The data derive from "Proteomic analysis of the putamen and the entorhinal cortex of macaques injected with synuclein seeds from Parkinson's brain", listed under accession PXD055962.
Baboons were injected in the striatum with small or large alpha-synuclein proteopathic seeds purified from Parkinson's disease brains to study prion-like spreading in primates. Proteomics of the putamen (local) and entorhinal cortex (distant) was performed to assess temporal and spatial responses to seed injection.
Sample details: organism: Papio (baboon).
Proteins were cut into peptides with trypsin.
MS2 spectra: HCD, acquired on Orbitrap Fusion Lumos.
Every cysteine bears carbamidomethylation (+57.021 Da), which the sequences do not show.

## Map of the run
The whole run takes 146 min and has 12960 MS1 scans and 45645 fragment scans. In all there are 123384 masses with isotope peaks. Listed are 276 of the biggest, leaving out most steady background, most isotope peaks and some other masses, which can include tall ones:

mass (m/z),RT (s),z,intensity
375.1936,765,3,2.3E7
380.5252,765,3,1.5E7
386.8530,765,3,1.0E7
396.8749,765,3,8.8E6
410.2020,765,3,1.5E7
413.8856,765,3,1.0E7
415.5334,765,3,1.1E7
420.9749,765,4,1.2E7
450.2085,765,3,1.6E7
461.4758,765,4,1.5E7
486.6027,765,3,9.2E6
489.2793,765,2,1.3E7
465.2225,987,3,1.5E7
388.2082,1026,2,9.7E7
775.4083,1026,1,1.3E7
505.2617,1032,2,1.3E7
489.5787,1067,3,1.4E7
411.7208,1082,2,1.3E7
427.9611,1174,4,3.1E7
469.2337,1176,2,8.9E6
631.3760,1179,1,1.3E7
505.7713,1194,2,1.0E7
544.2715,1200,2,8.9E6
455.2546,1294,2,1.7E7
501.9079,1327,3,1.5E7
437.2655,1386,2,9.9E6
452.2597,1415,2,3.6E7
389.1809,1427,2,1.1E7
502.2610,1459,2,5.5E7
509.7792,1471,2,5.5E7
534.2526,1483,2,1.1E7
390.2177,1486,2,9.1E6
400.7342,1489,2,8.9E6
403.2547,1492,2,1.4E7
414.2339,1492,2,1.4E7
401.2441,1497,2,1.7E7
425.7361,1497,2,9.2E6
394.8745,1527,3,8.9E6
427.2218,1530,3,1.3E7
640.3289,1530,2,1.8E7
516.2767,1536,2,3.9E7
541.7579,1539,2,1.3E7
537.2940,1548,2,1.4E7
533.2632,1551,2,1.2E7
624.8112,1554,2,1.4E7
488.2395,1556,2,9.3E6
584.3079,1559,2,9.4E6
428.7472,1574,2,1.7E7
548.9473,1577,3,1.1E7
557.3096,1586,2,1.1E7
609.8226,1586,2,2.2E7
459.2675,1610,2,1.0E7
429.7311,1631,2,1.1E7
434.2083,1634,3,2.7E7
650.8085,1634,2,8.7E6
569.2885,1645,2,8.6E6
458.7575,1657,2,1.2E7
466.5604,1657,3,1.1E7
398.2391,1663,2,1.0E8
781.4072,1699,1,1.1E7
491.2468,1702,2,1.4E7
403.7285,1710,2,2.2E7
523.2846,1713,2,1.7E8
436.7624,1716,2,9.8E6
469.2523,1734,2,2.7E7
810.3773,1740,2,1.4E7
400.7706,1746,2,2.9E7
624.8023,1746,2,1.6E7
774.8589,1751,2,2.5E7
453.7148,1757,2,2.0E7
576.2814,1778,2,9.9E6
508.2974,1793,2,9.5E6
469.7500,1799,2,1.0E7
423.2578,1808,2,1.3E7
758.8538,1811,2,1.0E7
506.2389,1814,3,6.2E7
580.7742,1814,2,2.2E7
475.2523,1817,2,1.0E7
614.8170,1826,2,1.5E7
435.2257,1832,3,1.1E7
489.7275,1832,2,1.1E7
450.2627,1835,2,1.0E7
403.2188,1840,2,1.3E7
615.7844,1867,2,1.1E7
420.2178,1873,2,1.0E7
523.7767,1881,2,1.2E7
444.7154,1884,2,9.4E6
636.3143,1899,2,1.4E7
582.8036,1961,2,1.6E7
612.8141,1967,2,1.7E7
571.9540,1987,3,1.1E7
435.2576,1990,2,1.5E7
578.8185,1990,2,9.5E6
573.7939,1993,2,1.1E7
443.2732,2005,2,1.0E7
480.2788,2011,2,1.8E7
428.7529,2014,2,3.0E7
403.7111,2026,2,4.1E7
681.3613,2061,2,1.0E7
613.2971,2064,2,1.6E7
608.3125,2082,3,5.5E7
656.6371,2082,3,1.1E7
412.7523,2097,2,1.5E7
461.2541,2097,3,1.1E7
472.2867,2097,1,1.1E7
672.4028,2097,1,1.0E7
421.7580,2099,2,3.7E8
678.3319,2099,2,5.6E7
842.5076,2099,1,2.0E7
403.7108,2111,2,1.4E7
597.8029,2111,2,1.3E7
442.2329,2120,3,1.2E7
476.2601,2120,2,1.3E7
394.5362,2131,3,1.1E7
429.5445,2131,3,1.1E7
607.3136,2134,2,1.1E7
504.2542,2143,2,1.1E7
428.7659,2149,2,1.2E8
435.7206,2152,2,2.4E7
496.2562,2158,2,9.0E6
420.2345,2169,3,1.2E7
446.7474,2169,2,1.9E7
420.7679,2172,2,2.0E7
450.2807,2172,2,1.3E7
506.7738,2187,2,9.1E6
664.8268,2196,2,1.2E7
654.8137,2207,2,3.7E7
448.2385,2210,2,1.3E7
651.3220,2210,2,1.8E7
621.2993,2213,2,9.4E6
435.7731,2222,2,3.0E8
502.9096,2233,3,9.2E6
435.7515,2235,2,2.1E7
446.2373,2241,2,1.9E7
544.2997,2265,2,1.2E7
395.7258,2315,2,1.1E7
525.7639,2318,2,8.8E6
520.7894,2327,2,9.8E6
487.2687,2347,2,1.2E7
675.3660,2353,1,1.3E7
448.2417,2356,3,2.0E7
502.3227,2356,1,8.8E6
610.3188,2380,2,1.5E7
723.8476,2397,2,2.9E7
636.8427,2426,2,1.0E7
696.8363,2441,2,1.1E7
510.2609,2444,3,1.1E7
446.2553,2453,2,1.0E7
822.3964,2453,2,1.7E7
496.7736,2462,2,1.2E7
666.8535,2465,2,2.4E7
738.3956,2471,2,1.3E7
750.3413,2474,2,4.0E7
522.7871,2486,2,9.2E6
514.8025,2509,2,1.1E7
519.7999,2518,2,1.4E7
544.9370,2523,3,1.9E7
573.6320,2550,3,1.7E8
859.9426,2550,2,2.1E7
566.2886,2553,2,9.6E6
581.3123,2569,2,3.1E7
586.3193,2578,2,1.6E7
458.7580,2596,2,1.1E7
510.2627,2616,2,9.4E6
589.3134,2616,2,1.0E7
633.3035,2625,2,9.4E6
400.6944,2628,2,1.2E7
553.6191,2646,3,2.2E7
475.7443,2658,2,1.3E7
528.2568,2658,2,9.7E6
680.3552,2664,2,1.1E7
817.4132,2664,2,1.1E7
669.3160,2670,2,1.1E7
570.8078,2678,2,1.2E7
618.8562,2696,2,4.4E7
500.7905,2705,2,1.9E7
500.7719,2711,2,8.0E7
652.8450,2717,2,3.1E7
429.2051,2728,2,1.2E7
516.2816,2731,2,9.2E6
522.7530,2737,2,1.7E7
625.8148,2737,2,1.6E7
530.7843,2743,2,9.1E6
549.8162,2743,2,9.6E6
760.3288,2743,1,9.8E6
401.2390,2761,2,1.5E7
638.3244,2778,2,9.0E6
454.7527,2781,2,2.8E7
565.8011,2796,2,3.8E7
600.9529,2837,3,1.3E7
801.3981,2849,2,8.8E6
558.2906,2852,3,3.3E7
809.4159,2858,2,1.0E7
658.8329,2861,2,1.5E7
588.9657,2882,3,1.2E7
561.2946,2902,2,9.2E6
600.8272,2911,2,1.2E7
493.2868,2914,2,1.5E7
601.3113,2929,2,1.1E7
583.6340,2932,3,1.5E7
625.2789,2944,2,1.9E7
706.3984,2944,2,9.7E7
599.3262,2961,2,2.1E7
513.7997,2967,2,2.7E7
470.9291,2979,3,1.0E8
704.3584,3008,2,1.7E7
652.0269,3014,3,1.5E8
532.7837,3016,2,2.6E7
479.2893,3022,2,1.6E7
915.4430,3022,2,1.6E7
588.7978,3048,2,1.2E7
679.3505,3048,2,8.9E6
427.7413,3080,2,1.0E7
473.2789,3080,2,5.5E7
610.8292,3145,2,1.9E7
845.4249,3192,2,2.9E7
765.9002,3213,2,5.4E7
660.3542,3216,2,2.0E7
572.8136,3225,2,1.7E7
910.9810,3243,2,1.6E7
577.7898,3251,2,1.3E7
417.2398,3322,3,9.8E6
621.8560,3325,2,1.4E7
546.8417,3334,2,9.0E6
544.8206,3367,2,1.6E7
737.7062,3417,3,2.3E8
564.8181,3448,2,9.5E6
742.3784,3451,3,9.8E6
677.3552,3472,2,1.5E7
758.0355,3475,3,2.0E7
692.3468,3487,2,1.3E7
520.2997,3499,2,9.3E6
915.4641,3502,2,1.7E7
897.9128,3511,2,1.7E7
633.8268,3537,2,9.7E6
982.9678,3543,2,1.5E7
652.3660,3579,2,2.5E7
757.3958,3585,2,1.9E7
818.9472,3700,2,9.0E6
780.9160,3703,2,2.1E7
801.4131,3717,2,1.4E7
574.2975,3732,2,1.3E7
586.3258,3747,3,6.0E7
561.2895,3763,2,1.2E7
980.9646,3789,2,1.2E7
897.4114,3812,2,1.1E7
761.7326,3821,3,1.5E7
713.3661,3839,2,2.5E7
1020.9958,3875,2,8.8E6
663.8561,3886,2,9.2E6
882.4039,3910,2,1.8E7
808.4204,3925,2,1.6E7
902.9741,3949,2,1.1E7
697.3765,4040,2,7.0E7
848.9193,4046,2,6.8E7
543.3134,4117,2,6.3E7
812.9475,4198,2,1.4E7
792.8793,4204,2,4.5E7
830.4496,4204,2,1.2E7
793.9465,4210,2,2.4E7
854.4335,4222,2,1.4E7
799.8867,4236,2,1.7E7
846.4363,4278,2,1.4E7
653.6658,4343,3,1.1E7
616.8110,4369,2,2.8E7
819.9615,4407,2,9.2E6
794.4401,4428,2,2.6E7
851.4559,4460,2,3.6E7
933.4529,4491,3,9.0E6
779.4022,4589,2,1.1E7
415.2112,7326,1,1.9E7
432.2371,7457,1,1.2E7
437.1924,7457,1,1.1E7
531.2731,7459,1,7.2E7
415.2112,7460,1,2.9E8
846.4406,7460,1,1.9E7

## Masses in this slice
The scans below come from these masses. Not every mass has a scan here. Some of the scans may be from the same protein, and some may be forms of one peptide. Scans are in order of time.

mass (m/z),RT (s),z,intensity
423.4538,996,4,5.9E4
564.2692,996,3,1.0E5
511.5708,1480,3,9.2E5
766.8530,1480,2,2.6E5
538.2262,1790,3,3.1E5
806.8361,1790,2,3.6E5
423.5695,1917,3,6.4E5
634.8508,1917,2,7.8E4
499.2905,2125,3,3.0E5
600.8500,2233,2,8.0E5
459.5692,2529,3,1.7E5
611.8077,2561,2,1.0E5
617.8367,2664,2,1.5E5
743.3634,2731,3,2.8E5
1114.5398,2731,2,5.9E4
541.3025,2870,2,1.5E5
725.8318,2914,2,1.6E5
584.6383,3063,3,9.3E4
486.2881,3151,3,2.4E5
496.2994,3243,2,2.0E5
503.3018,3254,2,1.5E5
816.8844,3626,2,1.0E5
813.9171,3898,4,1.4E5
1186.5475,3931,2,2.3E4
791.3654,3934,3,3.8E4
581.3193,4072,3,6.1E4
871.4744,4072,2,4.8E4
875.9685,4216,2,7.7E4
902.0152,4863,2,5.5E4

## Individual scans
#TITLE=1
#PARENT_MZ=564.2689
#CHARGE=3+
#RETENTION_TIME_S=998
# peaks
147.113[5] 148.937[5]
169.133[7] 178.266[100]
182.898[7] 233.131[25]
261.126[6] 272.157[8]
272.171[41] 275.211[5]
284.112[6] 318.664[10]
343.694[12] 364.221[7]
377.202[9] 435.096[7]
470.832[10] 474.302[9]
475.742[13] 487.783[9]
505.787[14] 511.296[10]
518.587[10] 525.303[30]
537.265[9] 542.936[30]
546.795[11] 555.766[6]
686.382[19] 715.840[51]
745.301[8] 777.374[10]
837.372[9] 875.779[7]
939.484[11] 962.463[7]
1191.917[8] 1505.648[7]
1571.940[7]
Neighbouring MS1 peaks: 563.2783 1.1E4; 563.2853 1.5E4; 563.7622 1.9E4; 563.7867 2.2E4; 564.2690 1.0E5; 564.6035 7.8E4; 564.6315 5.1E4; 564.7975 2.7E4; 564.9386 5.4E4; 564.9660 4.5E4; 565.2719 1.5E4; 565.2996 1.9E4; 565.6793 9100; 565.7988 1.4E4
Fragment matches:
y1 +K 147.113
y2 +K 275.211
y4 +AQ 474.302
y6 +PD 686.382
y6^2 343.694
y13^2 715.840
b2 +M[+15.9949]L 261.126
a2 233.131
p-CH4SO^3 542.936
Peptide: M[+15.9949]LGGEEEKDPDAQKK
Confidence: good, 90%

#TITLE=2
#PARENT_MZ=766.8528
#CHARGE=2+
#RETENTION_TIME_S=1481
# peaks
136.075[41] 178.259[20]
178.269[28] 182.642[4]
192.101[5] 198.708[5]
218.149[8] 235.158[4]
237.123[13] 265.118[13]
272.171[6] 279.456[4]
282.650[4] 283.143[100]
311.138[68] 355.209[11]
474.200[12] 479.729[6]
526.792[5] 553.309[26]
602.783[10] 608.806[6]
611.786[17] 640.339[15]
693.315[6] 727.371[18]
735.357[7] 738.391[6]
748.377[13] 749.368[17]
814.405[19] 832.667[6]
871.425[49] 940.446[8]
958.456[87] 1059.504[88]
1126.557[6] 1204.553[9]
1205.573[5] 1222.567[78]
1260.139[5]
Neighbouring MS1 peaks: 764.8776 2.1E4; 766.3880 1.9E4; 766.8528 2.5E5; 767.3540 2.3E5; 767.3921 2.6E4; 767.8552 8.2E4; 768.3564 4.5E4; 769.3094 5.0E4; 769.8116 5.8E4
Fragment matches:
y2 +AK 218.149
y3 +H 355.209
y5 +PT 553.309
y6 +S 640.339
y7 +S 727.371
y8 +S 814.405
y9 +G 871.425
y10 +S 958.456
y10^2 479.729
y11 +T 1059.504
y12 +Y 1222.567
y12^2 611.786
y13^2 +Y 693.315
b2 +FY 311.138
b3 +Y 474.200
y10-H2O 940.446
y12-H2O 1204.553
y12-H2O^2 602.783
a2 283.143
YT-CO internal 237.123
YT internal 265.118
Imm-Y 136.075
Peptide: FYYTSGSSSPTHAK
Confidence: firm, 99%

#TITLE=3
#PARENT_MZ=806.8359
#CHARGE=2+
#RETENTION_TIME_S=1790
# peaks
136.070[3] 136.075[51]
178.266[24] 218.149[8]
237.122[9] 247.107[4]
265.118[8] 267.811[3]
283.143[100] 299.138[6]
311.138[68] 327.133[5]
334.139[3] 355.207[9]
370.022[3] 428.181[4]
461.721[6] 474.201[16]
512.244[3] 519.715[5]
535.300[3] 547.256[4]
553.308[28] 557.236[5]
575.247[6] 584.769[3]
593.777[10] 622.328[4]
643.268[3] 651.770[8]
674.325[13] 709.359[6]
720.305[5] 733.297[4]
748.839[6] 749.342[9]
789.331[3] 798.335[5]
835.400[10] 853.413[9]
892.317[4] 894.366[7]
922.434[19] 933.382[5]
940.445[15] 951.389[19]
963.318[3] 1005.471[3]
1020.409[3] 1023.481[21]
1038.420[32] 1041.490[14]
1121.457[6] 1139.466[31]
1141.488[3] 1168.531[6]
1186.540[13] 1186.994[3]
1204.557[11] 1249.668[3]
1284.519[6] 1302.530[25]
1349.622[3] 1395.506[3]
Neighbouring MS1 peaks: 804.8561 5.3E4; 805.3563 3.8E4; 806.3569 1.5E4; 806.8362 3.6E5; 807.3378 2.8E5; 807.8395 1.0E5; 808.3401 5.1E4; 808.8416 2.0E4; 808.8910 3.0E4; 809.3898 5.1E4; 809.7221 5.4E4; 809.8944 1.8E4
Compared with scan 2, this peptide measures about 79.97 Da heavier. Shared peaks include scan 2's b2, b3, y2, y3 and y5. Moved by the same mass, divided by the ion's charge: that scan's y6 to 720.305, y8 to 894.366, y9 to 951.389, y10 to 1038.420, y10^2 to 519.715.
Fragment matches:
y2 +AK 218.149
y3 +H 355.207
y5 +PT 553.308
y6 +S[+79.9663] 720.305
y8 +SS 894.366
y9 +G 951.389
y10 +S 1038.420
y10^2 519.715
y11 +T 1139.466
y12 +Y 1302.530
y12^2 651.770
y13^2 +Y 733.297
b2 +FY 311.138
b3 +Y 474.201
b4 +T 575.247
y5-H2O 535.300
y6-H3PO4 622.328
y7-H3PO4 709.359
y7-H2O 789.331
y9-H3PO4 853.413
y9-H2O 933.382
y10-H3PO4 940.445
y10-H2O 1020.409
y11-H3PO4 1041.490
y11-H2O 1121.457
y12-H3PO4 1204.557
y12-H2O 1284.519
b4-H2O 557.236
a2 283.143
a4 547.256
YT-CO internal 237.122
YT-H2O internal 247.107
YT internal 265.118
YY-CO internal 299.138
YY internal 327.133
YYT internal 428.181
Imm-Y 136.075
Peptide: FYYTSGSSS[+79.9663]PTHAK
Confidence: firm, 98%

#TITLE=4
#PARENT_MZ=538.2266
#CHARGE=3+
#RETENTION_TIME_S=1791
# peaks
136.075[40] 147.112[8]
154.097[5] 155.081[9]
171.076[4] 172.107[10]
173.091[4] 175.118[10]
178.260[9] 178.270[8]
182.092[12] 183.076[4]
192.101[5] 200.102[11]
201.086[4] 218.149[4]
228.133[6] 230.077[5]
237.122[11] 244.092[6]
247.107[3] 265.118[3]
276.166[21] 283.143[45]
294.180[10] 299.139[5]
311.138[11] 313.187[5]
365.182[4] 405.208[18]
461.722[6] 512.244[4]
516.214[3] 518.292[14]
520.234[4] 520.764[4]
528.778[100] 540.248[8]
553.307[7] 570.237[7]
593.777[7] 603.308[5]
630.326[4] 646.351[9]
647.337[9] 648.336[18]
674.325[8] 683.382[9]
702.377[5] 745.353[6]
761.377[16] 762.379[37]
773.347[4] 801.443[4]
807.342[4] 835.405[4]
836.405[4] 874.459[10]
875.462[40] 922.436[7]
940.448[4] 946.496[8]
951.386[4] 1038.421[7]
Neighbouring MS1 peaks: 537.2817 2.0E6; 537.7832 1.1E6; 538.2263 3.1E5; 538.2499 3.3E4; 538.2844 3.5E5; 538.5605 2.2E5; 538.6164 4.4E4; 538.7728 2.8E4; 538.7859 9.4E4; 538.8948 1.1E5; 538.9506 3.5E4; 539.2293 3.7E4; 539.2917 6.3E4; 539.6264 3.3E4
Same neutral mass as scan 3, at another charge and at about the same time. The peaks in common include scan 3's b2, y2, y5, y9 and y10.
Fragment matches:
y1 +K 147.112
y2 +A 218.149
y5 +PTH 553.307
y7 +SS[+79.9663] 807.342
y9 +GS 951.386
y10 +S 1038.421
y11^2 +T 570.237
b2 +FY 311.138
y10-H3PO4 940.448
a2 283.143
Imm-Y 136.075
Peptide: FYYTSGSSS[+79.9663]PTHAK
Confidence: tentative, 55%
Also possible: FYYTSGSS[+79.9663]SPTHAK, speculative, 20%

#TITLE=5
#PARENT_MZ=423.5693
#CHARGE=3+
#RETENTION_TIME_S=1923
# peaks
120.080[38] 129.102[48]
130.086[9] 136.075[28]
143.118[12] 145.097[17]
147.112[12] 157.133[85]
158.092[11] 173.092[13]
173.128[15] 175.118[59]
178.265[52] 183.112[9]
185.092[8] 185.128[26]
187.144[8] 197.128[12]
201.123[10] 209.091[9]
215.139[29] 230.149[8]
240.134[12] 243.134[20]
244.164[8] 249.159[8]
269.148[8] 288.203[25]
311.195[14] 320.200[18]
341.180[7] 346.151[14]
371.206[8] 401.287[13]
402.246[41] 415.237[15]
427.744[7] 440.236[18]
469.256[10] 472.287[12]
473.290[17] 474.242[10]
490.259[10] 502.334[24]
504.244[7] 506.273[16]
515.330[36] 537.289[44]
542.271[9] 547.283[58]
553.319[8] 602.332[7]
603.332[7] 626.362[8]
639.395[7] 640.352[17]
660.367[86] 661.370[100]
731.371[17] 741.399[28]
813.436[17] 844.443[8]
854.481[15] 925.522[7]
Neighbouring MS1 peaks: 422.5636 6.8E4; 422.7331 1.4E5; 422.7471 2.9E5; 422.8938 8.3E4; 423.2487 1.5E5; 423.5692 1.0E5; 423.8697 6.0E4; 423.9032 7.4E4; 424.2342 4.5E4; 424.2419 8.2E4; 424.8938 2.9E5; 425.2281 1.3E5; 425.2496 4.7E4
Fragment matches:
y1 +R 175.118
y3 +HQ 440.236
y4 +L 553.319
y5 +S 640.352
y6 +T 741.399
y6^2 371.206
y7 +L 854.481
y7^2 427.744
y8 +A 925.522
b2 +IE 243.134
y1-NH3 158.092
a2 215.139
Peptide: IETALTSLHQR
Confidence: firm, 99%

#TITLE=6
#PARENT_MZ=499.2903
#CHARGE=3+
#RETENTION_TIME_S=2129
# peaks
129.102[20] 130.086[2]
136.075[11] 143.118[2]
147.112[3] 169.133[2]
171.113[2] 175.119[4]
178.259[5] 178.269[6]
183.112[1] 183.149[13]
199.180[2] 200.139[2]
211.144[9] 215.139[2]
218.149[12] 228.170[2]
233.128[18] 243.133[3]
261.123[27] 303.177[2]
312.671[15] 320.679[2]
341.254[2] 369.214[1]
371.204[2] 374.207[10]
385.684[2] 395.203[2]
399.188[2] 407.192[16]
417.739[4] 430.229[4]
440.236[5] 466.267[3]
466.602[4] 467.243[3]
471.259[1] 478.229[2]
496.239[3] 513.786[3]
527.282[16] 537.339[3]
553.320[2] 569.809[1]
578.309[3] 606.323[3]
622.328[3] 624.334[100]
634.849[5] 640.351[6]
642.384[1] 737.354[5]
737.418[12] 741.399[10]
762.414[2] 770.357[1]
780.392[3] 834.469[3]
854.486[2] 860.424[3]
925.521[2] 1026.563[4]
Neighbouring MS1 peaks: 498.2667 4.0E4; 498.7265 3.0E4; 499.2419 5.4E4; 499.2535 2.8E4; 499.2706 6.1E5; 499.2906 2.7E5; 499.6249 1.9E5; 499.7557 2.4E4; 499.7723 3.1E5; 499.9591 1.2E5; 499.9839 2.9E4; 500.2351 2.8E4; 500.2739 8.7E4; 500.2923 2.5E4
Against scan 5, the neutral mass is about 227.16 Da heavier. Recurring here: that scan's y1, y3, y4, y5, y6, y6^2, y7 and y8.
Fragment matches:
y1 +R 175.119
y2 +Q 303.177
y3 +H 440.236
y4 +L 553.320
y5 +S 640.351
y5^2 320.679
y6 +T 741.399
y6^2 371.204
y7 +L 854.486
y8 +A 925.521
y9 +T 1026.563
y9^2 513.786
y10^2 +E 578.309
y11^2 +I 634.849
y12^3 +K 466.267
b2 +VK 228.170
b3 +I 341.254
b6 +ETA 642.384
b2-NH3 211.144
y12^3 13C 466.602
Peptide: VKIETALTSLHQR
Confidence: firm, 99%
Probably co-isolated: YPIPPPDAK, 2+, precursor 499.27. Ions: y1 147.112, y2 218.149, b2 261.123, b3 374.207, y4 430.229, b4 471.259, y5 527.282, y6 624.334, y7 737.418, b7 780.392, y8 834.469

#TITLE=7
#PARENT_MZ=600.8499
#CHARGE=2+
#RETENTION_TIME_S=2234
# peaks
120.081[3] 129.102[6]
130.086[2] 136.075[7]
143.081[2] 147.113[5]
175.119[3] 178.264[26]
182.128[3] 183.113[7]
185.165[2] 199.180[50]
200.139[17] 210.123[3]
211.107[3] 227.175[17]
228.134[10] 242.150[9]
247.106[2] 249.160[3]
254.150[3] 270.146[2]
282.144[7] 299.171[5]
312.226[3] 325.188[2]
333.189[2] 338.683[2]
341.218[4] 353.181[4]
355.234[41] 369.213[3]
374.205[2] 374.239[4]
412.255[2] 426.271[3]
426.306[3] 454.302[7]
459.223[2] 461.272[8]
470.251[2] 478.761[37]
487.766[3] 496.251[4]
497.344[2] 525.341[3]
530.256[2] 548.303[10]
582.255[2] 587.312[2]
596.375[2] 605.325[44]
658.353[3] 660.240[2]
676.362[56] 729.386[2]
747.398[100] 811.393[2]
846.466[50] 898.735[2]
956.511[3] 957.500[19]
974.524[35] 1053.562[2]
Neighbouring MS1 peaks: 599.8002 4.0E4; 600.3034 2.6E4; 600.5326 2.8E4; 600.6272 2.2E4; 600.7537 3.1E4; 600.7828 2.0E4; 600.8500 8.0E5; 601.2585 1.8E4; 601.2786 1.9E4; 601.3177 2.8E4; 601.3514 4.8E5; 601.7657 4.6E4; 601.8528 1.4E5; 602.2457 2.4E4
Fragment matches:
y1 +K 147.113
y3 +NL 374.239
y4 +S 461.272
y5 +S 548.303
y6 +G 605.325
y7 +A 676.362
y7^2 338.683
y8 +A 747.398
y8^2 374.205
y9 +V 846.466
y10 +Q 974.524
y10^2 487.766
b2 +LI 227.175
b3 +Q 355.234
b4 +V 454.302
b5 +A 525.341
b6 +A 596.375
y1-H2O 129.102
y1-NH3 130.086
y6-H2O 587.312
y7-H2O 658.353
y8-H2O 729.386
y10-H2O 956.511
y10-NH3 957.500
y10-H2O^2 478.761
a2 199.180
a4 426.306
a5 497.344
AA internal 143.081
QV-CO internal 200.139
QV internal 228.134
IQ internal 242.150
QVA internal 299.171
IQV internal 341.218
IQVA internal 412.255
Peptide: LIQVAAGSSNLK
Confidence: firm, 99%

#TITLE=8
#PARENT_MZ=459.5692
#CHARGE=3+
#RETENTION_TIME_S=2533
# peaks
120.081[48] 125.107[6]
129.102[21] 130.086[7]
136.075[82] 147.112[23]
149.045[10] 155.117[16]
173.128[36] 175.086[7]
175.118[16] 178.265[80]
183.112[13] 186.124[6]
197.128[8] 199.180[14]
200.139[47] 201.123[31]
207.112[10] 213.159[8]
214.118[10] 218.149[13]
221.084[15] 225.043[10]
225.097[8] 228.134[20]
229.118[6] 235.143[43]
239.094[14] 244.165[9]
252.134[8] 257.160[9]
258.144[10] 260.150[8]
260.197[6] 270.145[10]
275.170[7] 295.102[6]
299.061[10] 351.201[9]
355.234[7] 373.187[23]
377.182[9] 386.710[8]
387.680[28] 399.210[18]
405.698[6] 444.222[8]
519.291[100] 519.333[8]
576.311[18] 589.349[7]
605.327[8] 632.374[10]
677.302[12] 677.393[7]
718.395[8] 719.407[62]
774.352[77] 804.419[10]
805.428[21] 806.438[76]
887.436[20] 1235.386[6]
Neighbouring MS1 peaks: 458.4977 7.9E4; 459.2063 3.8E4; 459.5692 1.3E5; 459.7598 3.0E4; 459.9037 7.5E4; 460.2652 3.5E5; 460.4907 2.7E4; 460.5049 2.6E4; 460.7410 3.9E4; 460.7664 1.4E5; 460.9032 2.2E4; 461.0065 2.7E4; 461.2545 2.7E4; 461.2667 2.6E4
Fragment matches:
y1 +R 175.118
y3 +HS 399.210
y5 +YD 677.302
y6 +P 774.352
y6^2 387.680
y7 +L 887.436
y7^2 444.222
b3 +YVN 377.182
a2 235.143
Imm-Y 136.075
Peptide: YVNILPYDHSR
Confidence: firm, 99%

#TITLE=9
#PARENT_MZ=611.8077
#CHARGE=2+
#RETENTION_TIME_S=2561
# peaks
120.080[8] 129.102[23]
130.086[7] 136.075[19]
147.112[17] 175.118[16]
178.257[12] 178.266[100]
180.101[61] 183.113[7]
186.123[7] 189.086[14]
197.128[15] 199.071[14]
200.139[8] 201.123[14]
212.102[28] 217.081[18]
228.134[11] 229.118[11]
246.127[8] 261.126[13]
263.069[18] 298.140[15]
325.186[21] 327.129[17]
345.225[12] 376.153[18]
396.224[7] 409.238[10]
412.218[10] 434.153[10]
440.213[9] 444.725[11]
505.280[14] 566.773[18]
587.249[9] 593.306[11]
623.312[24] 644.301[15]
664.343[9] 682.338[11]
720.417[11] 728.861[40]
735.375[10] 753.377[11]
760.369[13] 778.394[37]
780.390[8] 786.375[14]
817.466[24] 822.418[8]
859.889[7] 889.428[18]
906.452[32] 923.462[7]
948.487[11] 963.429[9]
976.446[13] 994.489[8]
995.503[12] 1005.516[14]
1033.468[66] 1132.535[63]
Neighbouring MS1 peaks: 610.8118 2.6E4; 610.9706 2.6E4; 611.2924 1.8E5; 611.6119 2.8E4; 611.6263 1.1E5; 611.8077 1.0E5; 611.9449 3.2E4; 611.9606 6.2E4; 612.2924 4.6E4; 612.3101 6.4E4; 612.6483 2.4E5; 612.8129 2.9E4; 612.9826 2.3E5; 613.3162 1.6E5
Fragment matches:
y1 +R 175.118
y6 664.343
y7 +A 735.375
y8 +S 822.418
y9 +T 923.462
y10 +A 994.489
b2 +ID 229.118
y9-NH3 906.452
a2 201.123
Peptide: IDATSASMLASR
Confidence: good, 90%
Also possible: DTVQCLCVVK with an M+1 precursor, speculative, 5%
Probably co-isolated: IM[+15.9949]DPNIVGSEHYDVAR, 3+, precursor 611.29. Ions: b2 261.126, y3 345.225, b3 376.153, b5 587.249, y5 623.312, y6 760.369, y8 976.446, y9 1033.468, y10 1132.535

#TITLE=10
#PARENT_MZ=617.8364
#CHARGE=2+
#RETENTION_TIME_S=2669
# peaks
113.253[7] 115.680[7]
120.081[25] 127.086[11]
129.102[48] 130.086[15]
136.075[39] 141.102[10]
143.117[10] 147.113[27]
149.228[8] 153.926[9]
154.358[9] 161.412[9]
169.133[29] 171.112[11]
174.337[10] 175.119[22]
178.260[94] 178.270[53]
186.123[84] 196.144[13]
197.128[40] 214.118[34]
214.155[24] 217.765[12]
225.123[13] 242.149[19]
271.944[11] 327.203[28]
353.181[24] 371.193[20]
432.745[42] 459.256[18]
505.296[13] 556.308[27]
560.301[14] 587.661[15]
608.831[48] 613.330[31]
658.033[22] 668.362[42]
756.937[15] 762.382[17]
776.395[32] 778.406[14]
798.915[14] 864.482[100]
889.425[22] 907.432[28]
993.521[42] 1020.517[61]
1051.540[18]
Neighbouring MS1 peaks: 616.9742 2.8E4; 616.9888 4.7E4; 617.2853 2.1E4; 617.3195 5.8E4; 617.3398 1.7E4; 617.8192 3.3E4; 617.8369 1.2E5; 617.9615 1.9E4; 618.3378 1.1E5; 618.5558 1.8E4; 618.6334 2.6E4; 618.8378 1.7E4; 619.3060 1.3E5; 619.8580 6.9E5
Fragment matches:
y1 +K 147.113
y5 505.296
y6 +Y 668.362
y8 +PV 864.482
y8^2 432.745
y9 +E 993.521
b2 +QL 242.149
b3 +E 371.193
y1-H2O 129.102
y1-NH3 130.086
b2-NH3 225.123
b3-H2O 353.181
a2 214.155
p-H2O^2 608.831
Imm-Y 136.075
Peptide: QLEPVYSSLAK
Confidence: firm, 99%

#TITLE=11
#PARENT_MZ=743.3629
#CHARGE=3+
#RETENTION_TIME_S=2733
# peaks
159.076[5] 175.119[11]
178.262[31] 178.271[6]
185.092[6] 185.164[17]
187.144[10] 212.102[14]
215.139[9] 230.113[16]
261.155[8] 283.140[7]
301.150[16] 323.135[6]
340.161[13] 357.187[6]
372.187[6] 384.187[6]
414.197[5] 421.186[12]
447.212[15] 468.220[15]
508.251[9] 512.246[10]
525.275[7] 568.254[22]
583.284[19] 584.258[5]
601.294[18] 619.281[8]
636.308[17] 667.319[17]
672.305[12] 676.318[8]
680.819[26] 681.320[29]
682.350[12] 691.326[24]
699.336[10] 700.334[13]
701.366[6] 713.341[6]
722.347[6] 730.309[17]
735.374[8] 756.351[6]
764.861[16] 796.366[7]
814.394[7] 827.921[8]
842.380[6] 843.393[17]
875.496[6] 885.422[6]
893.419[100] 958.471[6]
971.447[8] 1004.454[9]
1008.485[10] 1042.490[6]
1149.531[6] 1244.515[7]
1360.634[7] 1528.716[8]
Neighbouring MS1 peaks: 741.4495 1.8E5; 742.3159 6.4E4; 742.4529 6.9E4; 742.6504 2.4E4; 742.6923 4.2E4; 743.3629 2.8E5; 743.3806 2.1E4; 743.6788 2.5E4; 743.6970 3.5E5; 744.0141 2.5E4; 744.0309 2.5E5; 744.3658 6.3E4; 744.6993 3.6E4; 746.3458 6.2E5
Fragment matches:
y2 +NK 261.155
y3 +C 421.186
y4 +F 568.254
y5 +V 667.319
y6 +E 796.366
y7 +P 893.419
y7^2 447.212
y9 +QQ 1149.531
y11 +PN 1360.634
y11^2 680.819
y13 +PA 1528.716
y13^2 764.861
y14^2 +V 814.394
b2 +SA 159.076
b3 +A 230.113
b4 +A 301.150
b7 +TQA 601.294
y8-NH3 1004.454
y11-NH3^2 672.305
y13-NH3^2 756.351
b3-H2O 212.102
b4-H2O 283.140
b5-H2O 384.187
b6-H2O 512.246
b7-H2O 583.284
b8-H2O 682.350
PNQ internal 340.161
AATQ internal 372.187
PNQQ internal 468.220
PAPNQ internal 508.251
PAPNQQ internal 636.308
y11^2 13C 681.320
Peptide: SAAATQAVPAPNQQPEVFCNK
Confidence: firm, 99%

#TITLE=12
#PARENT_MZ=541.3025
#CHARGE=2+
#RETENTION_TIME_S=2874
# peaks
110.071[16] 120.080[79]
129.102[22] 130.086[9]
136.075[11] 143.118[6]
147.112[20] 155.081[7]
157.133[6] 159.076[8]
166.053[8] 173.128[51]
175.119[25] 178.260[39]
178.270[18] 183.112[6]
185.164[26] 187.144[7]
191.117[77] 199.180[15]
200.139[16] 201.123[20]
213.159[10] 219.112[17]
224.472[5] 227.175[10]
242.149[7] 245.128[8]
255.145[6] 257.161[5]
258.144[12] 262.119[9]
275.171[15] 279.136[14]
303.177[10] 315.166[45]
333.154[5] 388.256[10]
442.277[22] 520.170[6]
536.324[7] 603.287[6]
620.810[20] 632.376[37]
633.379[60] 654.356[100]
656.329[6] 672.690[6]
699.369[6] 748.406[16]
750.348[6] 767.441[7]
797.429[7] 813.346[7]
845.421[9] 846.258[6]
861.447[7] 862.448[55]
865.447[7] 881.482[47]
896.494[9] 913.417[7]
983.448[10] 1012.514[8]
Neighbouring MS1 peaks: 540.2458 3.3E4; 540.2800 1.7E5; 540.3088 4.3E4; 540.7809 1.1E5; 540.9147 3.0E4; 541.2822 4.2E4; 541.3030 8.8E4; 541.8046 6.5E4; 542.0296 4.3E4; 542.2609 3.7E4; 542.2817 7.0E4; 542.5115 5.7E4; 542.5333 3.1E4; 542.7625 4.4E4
Fragment matches:
y1 +R 175.119
y4 +GLP 442.277
y6 +PD 654.356
y7 +I 767.441
y8 +N 881.482
b2 +TV 201.123
b3 +N 315.166
y2-NH3 255.145
b2-H2O 183.112
a2 173.128
Peptide: TVNIPDGLPR
Confidence: firm, 99%
Probably co-isolated: AFNDPFIQK, 2+, precursor 540.28. Ions: y1 147.112, b2 219.112, y2 275.171, b3 333.154, y3 388.256, y5 632.376, y7 861.447

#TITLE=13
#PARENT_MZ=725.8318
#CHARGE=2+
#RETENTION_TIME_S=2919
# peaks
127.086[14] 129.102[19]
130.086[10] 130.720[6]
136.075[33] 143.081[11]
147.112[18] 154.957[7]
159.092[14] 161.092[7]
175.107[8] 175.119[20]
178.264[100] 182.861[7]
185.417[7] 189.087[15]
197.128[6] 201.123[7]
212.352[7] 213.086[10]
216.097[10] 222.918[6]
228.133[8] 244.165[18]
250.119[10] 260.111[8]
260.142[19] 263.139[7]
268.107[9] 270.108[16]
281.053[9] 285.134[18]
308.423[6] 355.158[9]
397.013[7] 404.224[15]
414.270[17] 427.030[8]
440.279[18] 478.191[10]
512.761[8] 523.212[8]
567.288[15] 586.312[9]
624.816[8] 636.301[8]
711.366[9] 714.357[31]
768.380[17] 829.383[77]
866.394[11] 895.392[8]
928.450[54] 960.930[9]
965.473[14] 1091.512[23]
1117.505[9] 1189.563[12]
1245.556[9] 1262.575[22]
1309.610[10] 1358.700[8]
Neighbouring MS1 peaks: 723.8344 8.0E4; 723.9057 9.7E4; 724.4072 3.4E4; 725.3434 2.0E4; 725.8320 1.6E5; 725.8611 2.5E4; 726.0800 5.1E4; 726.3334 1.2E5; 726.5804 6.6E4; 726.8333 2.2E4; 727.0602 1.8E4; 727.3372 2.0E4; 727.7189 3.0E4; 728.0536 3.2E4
Fragment matches:
y1 +R 175.119
y4 +SAA 404.224
y5 +Y 567.288
y6 +F 714.357
y7 +D 829.383
y8 +V 928.450
y9 +Y 1091.512
y11 +GN 1262.575
b2 +ST 189.087
b5 +GNY 523.212
y11-NH3 1245.556
a2 161.092
Imm-Y 136.075
Peptide: STGNYVDFYSAAR
Confidence: firm, 99%

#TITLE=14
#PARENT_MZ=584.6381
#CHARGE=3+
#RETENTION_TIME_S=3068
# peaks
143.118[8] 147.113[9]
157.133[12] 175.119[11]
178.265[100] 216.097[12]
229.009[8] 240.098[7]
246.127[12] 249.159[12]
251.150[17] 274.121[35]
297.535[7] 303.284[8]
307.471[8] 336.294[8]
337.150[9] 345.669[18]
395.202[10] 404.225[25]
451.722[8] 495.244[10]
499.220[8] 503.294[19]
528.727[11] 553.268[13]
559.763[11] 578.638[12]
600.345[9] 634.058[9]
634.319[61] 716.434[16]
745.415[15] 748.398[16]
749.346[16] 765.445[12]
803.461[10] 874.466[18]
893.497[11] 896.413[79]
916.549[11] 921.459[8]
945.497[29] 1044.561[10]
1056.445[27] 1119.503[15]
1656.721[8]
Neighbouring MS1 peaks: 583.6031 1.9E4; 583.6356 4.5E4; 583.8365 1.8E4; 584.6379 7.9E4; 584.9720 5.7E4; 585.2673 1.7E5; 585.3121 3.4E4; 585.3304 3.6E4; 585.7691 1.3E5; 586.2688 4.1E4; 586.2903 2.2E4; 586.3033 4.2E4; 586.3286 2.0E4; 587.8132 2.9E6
Fragment matches:
y1 +R 175.119
y4 +SAA 404.225
y5 +V 503.294
y7 +EL 745.415
y8 +E 874.466
y9 +A 945.497
y10 +V 1044.561
y15^2 748.398
b2-NH3 240.098
b6-H2O 553.268
b7-H2O^2 345.669
b8-H2O^2 395.202
b10-H2O^2 495.244
b11-NH3 1119.503
b11-H2O^2 559.763
p-H2O^3 578.638
Peptide: QQGSGLHVAEELVSAAR
Confidence: firm, 99%
Probably co-isolated: LCFDPNFEK, 2+, precursor 585.27. Ions: y1 147.113, b2 274.121, y5 634.319, y6 749.346, y7 896.413, y8 1056.445

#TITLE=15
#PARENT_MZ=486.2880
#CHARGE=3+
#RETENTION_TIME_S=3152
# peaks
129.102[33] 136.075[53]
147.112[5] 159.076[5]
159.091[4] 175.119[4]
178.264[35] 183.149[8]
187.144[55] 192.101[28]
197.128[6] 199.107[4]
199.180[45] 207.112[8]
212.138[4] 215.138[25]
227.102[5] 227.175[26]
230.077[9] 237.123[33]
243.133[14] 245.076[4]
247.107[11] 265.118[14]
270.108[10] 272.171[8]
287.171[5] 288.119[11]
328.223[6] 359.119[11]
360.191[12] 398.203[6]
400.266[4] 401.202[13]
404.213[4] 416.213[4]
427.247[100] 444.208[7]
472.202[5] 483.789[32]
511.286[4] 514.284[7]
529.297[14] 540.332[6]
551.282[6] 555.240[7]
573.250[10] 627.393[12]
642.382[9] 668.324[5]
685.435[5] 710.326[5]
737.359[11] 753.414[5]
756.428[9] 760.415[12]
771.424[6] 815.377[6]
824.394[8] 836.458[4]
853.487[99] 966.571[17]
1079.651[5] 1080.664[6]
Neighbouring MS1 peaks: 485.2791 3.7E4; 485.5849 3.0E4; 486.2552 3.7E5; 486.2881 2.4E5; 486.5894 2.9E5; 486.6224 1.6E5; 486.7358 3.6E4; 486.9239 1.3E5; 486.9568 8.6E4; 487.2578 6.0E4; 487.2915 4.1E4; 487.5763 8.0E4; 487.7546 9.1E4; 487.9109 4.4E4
Fragment matches:
y1 +R 175.119
y2 +P 272.171
y3 +K 400.266
y5 +NL 627.393
y6 +E 756.428
y7 +P 853.487
y7^2 427.247
y8 +I 966.571
y8^2 483.789
y9 +I 1079.651
y9^2 540.332
b2 +YT 265.118
y7-NH3 836.458
b2-H2O 247.107
b3-H2O 360.191
a2 237.123
TI-CO internal 187.144
TI-H2O internal 197.128
PE-CO internal 199.107
II-CO internal 199.180
TI internal 215.138
PE internal 227.102
II internal 227.175
TII internal 328.223
Imm-Y 136.075
Peptide: YTIIIPENLKPR
Confidence: firm, 99%
Probably co-isolated: FSWFAGEK, 2+, precursor 486.23. Ions: y1 147.112, y4 404.213, y5 551.282, y6 737.359, y7 824.394

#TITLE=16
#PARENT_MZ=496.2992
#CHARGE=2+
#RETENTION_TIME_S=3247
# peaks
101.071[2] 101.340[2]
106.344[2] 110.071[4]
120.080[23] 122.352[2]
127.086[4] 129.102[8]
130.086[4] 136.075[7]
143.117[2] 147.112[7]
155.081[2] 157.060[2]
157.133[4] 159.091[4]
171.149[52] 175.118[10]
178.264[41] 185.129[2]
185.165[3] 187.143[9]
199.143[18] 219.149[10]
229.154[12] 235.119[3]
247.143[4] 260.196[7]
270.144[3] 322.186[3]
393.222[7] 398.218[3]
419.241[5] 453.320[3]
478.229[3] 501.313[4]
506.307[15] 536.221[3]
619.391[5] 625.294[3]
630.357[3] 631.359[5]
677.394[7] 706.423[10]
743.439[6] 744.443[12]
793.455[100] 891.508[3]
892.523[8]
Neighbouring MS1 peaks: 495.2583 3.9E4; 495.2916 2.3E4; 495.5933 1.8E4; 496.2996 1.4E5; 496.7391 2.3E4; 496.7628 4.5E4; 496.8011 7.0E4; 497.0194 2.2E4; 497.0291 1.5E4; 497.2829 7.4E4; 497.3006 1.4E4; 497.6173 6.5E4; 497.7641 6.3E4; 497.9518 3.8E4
Fragment matches:
y1 +R 175.118
y2 +F 322.186
y3 +A 393.222
y4 +L 506.307
y5 +I 619.391
y6 +S 706.423
y7 +S 793.455
y8 +V 892.523
b2 +VV 199.143
a2 171.149
LA-CO internal 157.133
LA internal 185.129
Imm-F 120.080
Peptide: VVSSILAFR
Confidence: firm, 99%

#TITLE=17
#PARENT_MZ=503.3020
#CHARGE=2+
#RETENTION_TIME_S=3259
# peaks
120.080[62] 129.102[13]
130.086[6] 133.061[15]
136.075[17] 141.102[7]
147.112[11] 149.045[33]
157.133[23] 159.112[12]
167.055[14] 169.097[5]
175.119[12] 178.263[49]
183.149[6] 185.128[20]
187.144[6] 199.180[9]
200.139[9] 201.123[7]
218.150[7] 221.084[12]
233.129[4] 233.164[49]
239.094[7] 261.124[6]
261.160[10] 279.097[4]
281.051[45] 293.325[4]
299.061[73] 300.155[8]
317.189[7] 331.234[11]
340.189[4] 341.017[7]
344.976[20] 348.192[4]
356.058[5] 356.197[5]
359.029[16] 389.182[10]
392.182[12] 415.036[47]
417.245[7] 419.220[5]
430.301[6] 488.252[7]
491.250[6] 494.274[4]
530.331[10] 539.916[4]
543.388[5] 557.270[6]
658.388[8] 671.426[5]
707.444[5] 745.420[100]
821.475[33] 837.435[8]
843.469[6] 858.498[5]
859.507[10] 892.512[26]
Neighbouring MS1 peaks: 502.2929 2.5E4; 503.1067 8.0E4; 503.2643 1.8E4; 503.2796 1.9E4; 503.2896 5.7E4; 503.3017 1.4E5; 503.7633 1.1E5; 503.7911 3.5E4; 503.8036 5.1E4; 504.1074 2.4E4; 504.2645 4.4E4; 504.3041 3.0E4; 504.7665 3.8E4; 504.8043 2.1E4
Fragment matches:
y1 +K 147.112
y2 +A 218.150
y3 +L 331.234
y4 +V 430.301
y5 +L 543.388
y7 +DY 821.475
y8 +A 892.512
b2 +LA 185.128
b3 +D 300.155
y1-H2O 129.102
y1-NH3 130.086
y2-H2O 200.139
y2-NH3 201.123
a2 157.133
Imm-Y 136.075
Peptide: LADYLVLAK
Confidence: firm, 99%
Probably co-isolated: FLSQLLER, 2+, precursor 503.29. Ions: y1 175.119, b2 261.160, b3 348.192, y3 417.245, y4 530.331, y5 658.388, y6 745.420, y7 858.498

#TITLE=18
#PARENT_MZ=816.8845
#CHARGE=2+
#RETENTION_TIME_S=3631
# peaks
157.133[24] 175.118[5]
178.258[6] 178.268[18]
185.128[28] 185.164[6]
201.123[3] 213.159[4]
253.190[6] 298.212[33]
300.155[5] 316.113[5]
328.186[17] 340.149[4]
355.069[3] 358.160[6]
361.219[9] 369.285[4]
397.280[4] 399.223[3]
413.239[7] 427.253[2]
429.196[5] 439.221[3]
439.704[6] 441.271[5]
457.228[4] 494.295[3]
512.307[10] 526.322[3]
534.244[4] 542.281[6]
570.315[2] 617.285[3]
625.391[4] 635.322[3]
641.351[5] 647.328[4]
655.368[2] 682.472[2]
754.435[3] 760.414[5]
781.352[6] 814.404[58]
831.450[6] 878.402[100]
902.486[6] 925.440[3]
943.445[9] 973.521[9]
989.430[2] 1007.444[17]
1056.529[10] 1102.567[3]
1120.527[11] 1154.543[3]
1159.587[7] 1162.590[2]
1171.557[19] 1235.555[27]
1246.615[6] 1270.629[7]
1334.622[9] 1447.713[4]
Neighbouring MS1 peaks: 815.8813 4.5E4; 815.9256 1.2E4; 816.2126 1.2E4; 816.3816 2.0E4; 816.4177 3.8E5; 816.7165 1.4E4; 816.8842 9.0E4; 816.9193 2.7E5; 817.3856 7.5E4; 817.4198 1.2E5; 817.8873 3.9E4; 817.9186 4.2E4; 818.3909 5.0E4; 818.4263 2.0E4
Fragment matches:
y1 +R 175.118
y4 +NNM 534.244
y5 +L 647.328
y6 +L 760.414
y7 +A 831.450
y8 +A 902.486
y9 +A 973.521
y10 +E 1102.567
y11 +G 1159.587
y12 +S 1246.615
b3 +AED 316.113
Peptide: AEDASGEAAALLNNMR
Confidence: good, 90%
Probably co-isolated: AILVDLEPGTM[+15.9949]DSVR, 2+, precursor 816.42. Ions: b2 185.128, b3 298.212, y3 361.219, b4 397.280, b5 512.307, b6 625.391, b7 754.435, y7 781.352, y8 878.402, y9 1007.444, y10 1120.527, y11 1235.555, y12 1334.622, y13 1447.713

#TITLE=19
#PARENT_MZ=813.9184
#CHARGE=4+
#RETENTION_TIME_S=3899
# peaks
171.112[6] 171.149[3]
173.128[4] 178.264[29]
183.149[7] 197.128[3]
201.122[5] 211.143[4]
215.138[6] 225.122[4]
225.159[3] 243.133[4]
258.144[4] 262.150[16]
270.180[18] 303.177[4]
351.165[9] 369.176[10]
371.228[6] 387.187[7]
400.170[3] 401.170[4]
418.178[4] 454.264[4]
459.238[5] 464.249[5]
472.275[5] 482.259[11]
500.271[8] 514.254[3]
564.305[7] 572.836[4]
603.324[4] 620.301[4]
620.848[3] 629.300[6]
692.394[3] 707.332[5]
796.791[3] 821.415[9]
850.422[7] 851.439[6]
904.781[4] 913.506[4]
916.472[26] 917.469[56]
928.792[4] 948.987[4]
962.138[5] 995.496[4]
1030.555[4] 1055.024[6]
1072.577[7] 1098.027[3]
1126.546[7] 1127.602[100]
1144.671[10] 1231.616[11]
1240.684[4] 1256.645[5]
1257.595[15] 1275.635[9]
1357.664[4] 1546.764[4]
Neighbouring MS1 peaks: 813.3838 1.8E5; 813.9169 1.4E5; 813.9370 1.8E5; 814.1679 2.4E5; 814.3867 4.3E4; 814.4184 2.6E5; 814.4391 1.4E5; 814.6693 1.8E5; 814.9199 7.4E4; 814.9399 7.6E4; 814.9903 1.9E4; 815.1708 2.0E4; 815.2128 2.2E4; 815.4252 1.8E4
Fragment matches:
y2 +SR 262.150
y8 916.472
y11 +PED 1257.595
y11^2 629.300
y19^2 1098.027
y20^2 +G 1126.546
y22^2 +PL 1231.616
y22^3 821.415
y23^3 +S 850.422
y24^3 +Y 904.781
y26^3 +TA 962.138
b2 +GI 171.112
b3 +V 270.180
y11-H2O^2 620.301
b12-H2O 1127.602
PL-CO internal 183.149
PL internal 211.143
LE-CO internal 215.138
LE-H2O internal 225.122
LE internal 243.133
Peptide: GIVVTAYSPLGSPDRPWAKPEDPSLLEDSR
Confidence: good, 90%
Probably co-isolated: TVGIDDLTGEPLIQR, 2+, precursor 813.94. Ions: b2 201.122, b3 258.144, y2 303.177, b4 371.228, y8 913.506, y11 1256.645

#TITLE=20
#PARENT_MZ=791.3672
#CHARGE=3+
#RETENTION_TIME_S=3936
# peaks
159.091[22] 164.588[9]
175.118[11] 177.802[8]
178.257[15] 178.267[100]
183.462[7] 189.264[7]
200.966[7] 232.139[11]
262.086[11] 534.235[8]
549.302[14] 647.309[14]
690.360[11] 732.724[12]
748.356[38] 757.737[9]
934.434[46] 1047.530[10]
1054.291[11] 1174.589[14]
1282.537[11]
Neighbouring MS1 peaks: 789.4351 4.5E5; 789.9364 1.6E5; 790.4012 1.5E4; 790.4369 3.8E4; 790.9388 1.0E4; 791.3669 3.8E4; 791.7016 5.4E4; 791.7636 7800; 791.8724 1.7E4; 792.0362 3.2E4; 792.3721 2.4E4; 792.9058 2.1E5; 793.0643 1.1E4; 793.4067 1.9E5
Fragment matches:
y1 +R 175.118
y2 +G 232.139
y6 647.309
y7 +T 748.356
y8 +W 934.434
Imm-W 159.091
Peptide: VNNAQWDAPEEALWTTQADGR
Confidence: good, 90%

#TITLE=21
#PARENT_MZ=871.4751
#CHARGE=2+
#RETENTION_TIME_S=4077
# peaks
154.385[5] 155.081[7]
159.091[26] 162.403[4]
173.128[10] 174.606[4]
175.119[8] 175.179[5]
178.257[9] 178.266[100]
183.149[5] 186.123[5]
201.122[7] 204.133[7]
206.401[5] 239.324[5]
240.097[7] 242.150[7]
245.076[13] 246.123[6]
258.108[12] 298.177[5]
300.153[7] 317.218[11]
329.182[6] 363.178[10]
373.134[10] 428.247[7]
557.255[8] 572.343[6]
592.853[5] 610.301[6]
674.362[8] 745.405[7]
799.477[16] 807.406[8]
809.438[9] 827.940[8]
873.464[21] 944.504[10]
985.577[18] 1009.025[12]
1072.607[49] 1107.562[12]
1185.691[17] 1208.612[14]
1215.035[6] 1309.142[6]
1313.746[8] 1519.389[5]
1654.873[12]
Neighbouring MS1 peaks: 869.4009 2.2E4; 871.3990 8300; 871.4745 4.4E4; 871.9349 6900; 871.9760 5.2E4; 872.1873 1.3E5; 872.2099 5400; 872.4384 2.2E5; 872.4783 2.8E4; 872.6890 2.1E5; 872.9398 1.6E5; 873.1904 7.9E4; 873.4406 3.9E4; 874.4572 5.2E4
Fragment matches:
y1 +R 175.119
y5 572.343
y7 +VQ 799.477
y9 +SV 985.577
y10 +S 1072.607
y11 +L 1185.691
y12 +Q 1313.746
b3 +LAD 300.153
b5 +EQ 557.255
QLS internal 329.182
DEQ internal 373.134
Peptide: LADEQLSSVVQNLAVR
Confidence: firm, 99%
Probably co-isolated: WSGPLSLQEVDEQPQHPLHVTYAGAALDELGK, 4+, precursor 872.19. Ions: y2 204.133, y3 317.218, y7 745.405, y9 873.464, y10 944.504, y11 1107.562, y12 1208.612, y16 1654.873

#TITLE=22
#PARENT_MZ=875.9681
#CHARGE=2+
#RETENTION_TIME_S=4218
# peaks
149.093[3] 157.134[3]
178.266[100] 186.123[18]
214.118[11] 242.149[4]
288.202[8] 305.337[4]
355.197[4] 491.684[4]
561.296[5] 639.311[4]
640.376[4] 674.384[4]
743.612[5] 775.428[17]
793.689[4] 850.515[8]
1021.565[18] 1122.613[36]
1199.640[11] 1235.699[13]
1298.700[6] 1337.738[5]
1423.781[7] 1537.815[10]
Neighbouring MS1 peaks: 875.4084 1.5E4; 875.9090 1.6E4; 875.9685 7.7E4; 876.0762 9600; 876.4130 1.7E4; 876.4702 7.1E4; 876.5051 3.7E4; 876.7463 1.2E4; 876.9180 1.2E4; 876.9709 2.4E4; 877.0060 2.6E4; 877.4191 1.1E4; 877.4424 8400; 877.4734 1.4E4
Fragment matches:
y2 +LR 288.202
y5 +SGE 561.296
y6 +L 674.384
y7 +T 775.428
y9 +FV 1021.565
y10 +T 1122.613
y11 +L 1235.699
y13 +ST 1423.781
y14 +N 1537.815
b2 +NV 214.118
a2 186.123
Peptide: NVNSTLTFVTLSGELR
Confidence: firm, 99%
Probably co-isolated: VLIQVGYEPLPPTIGR, 2+, precursor 876.50. Ions: y6 640.376, y8 850.515, y11 1199.640, y12 1298.700

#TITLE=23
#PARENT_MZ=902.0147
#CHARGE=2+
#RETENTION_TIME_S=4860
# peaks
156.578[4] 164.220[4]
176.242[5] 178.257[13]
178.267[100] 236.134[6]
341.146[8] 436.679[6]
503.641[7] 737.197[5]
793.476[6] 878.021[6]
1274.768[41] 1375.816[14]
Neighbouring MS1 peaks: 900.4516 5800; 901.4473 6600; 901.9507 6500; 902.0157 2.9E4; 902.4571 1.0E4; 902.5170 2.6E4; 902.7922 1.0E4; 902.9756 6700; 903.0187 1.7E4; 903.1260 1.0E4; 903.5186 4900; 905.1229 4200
Fragment matches:
y7 793.476
y12 1274.768
y13 +T 1375.816
Peptide: VAEQTPLSALYVASLIK
Confidence: tentative, 60%

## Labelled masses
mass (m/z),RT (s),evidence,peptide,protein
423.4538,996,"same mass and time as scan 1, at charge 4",M[+15.9949]LGGEEEKDPDAQKK,CPLX2
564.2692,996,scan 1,M[+15.9949]LGGEEEKDPDAQKK,CPLX2
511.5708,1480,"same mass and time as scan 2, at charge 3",FYYTSGSSSPTHAK,CLDN11
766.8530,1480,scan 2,FYYTSGSSSPTHAK,CLDN11
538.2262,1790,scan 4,FYYTSGSSS[+79.9663]PTHAK (uncertain),"CLDN11, if the peptide is right"
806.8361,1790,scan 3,FYYTSGSSS[+79.9663]PTHAK,CLDN11
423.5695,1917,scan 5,IETALTSLHQR,NPTX1
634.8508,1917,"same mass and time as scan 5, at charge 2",IETALTSLHQR,NPTX1
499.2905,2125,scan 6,VKIETALTSLHQR,NPTX1
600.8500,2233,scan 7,LIQVAAGSSNLK,ALDH2
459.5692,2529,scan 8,YVNILPYDHSR,PTPRA
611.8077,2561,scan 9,IDATSASMLASR,PDIA4
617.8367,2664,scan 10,QLEPVYSSLAK,PDIA4
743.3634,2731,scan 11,SAAATQAVPAPNQQPEVFCNK,ALDH2
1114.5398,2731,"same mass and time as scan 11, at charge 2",SAAATQAVPAPNQQPEVFCNK,ALDH2
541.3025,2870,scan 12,TVNIPDGLPR,ABHD11
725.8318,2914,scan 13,STGNYVDFYSAAR,CTNND2
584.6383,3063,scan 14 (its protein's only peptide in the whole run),QQGSGLHVAEELVSAAR,PPM1F (rests on one peptide)
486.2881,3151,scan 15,YTIIIPENLKPR,ACO1
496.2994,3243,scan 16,VVSSILAFR,ACY1
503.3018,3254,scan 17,LADYLVLAK,ACSBG1
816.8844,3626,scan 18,AEDASGEAAALLNNMR,SLC12A5
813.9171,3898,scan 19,GIVVTAYSPLGSPDRPWAKPEDPSLLEDSR,aldose reductase (A0A096N0G7)
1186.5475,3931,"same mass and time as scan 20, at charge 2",VNNAQWDAPEEALWTTQADGR,ACSBG1
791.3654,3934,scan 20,VNNAQWDAPEEALWTTQADGR,ACSBG1
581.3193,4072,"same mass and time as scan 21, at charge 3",LADEQLSSVVQNLAVR,ABHD11
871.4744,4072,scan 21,LADEQLSSVVQNLAVR,ABHD11
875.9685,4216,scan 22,NVNSTLTFVTLSGELR,PBLD
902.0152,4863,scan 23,VAEQTPLSALYVASLIK (uncertain),"a variant or close relative of ALDH2, if the peptide is right"

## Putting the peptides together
- Scans 5 and 6: 2 peptides of Neuronal pentraxin 1 (NPTX1, A0A8I5R531, Papio anubis). These scans cover residues 199-211 of its 432 residues.
- Scans 7 and 11: 2 peptides of aldehyde dehydrogenase (NAD(+)) (ALDH2, A0A096N8X2, Papio anubis). These scans cover residues 18-38 and 269-280 of its 517 residues. Scan 23 may belong here too.
- Scans 9 and 10: 2 peptides of Protein disulfide-isomerase A4 (PDIA4, A0A2I3M9U8, Papio anubis). These scans cover residues 119-130 and 559-569 of its 644 residues.
- Scans 12 and 21: 2 peptides of sn-1-specific diacylglycerol lipase ABHD11 (ABHD11, A0A096NQD1, Papio anubis). These scans cover residues 185-194 and 200-215 of its 314 residues.
- Scans 17 and 20: 2 peptides of Long-chain-fatty-acid--CoA ligase ACSBG1 (ACSBG1, A0A8I5R9E9, Papio anubis). These scans cover residues 104-124 and 462-470 of its 758 residues.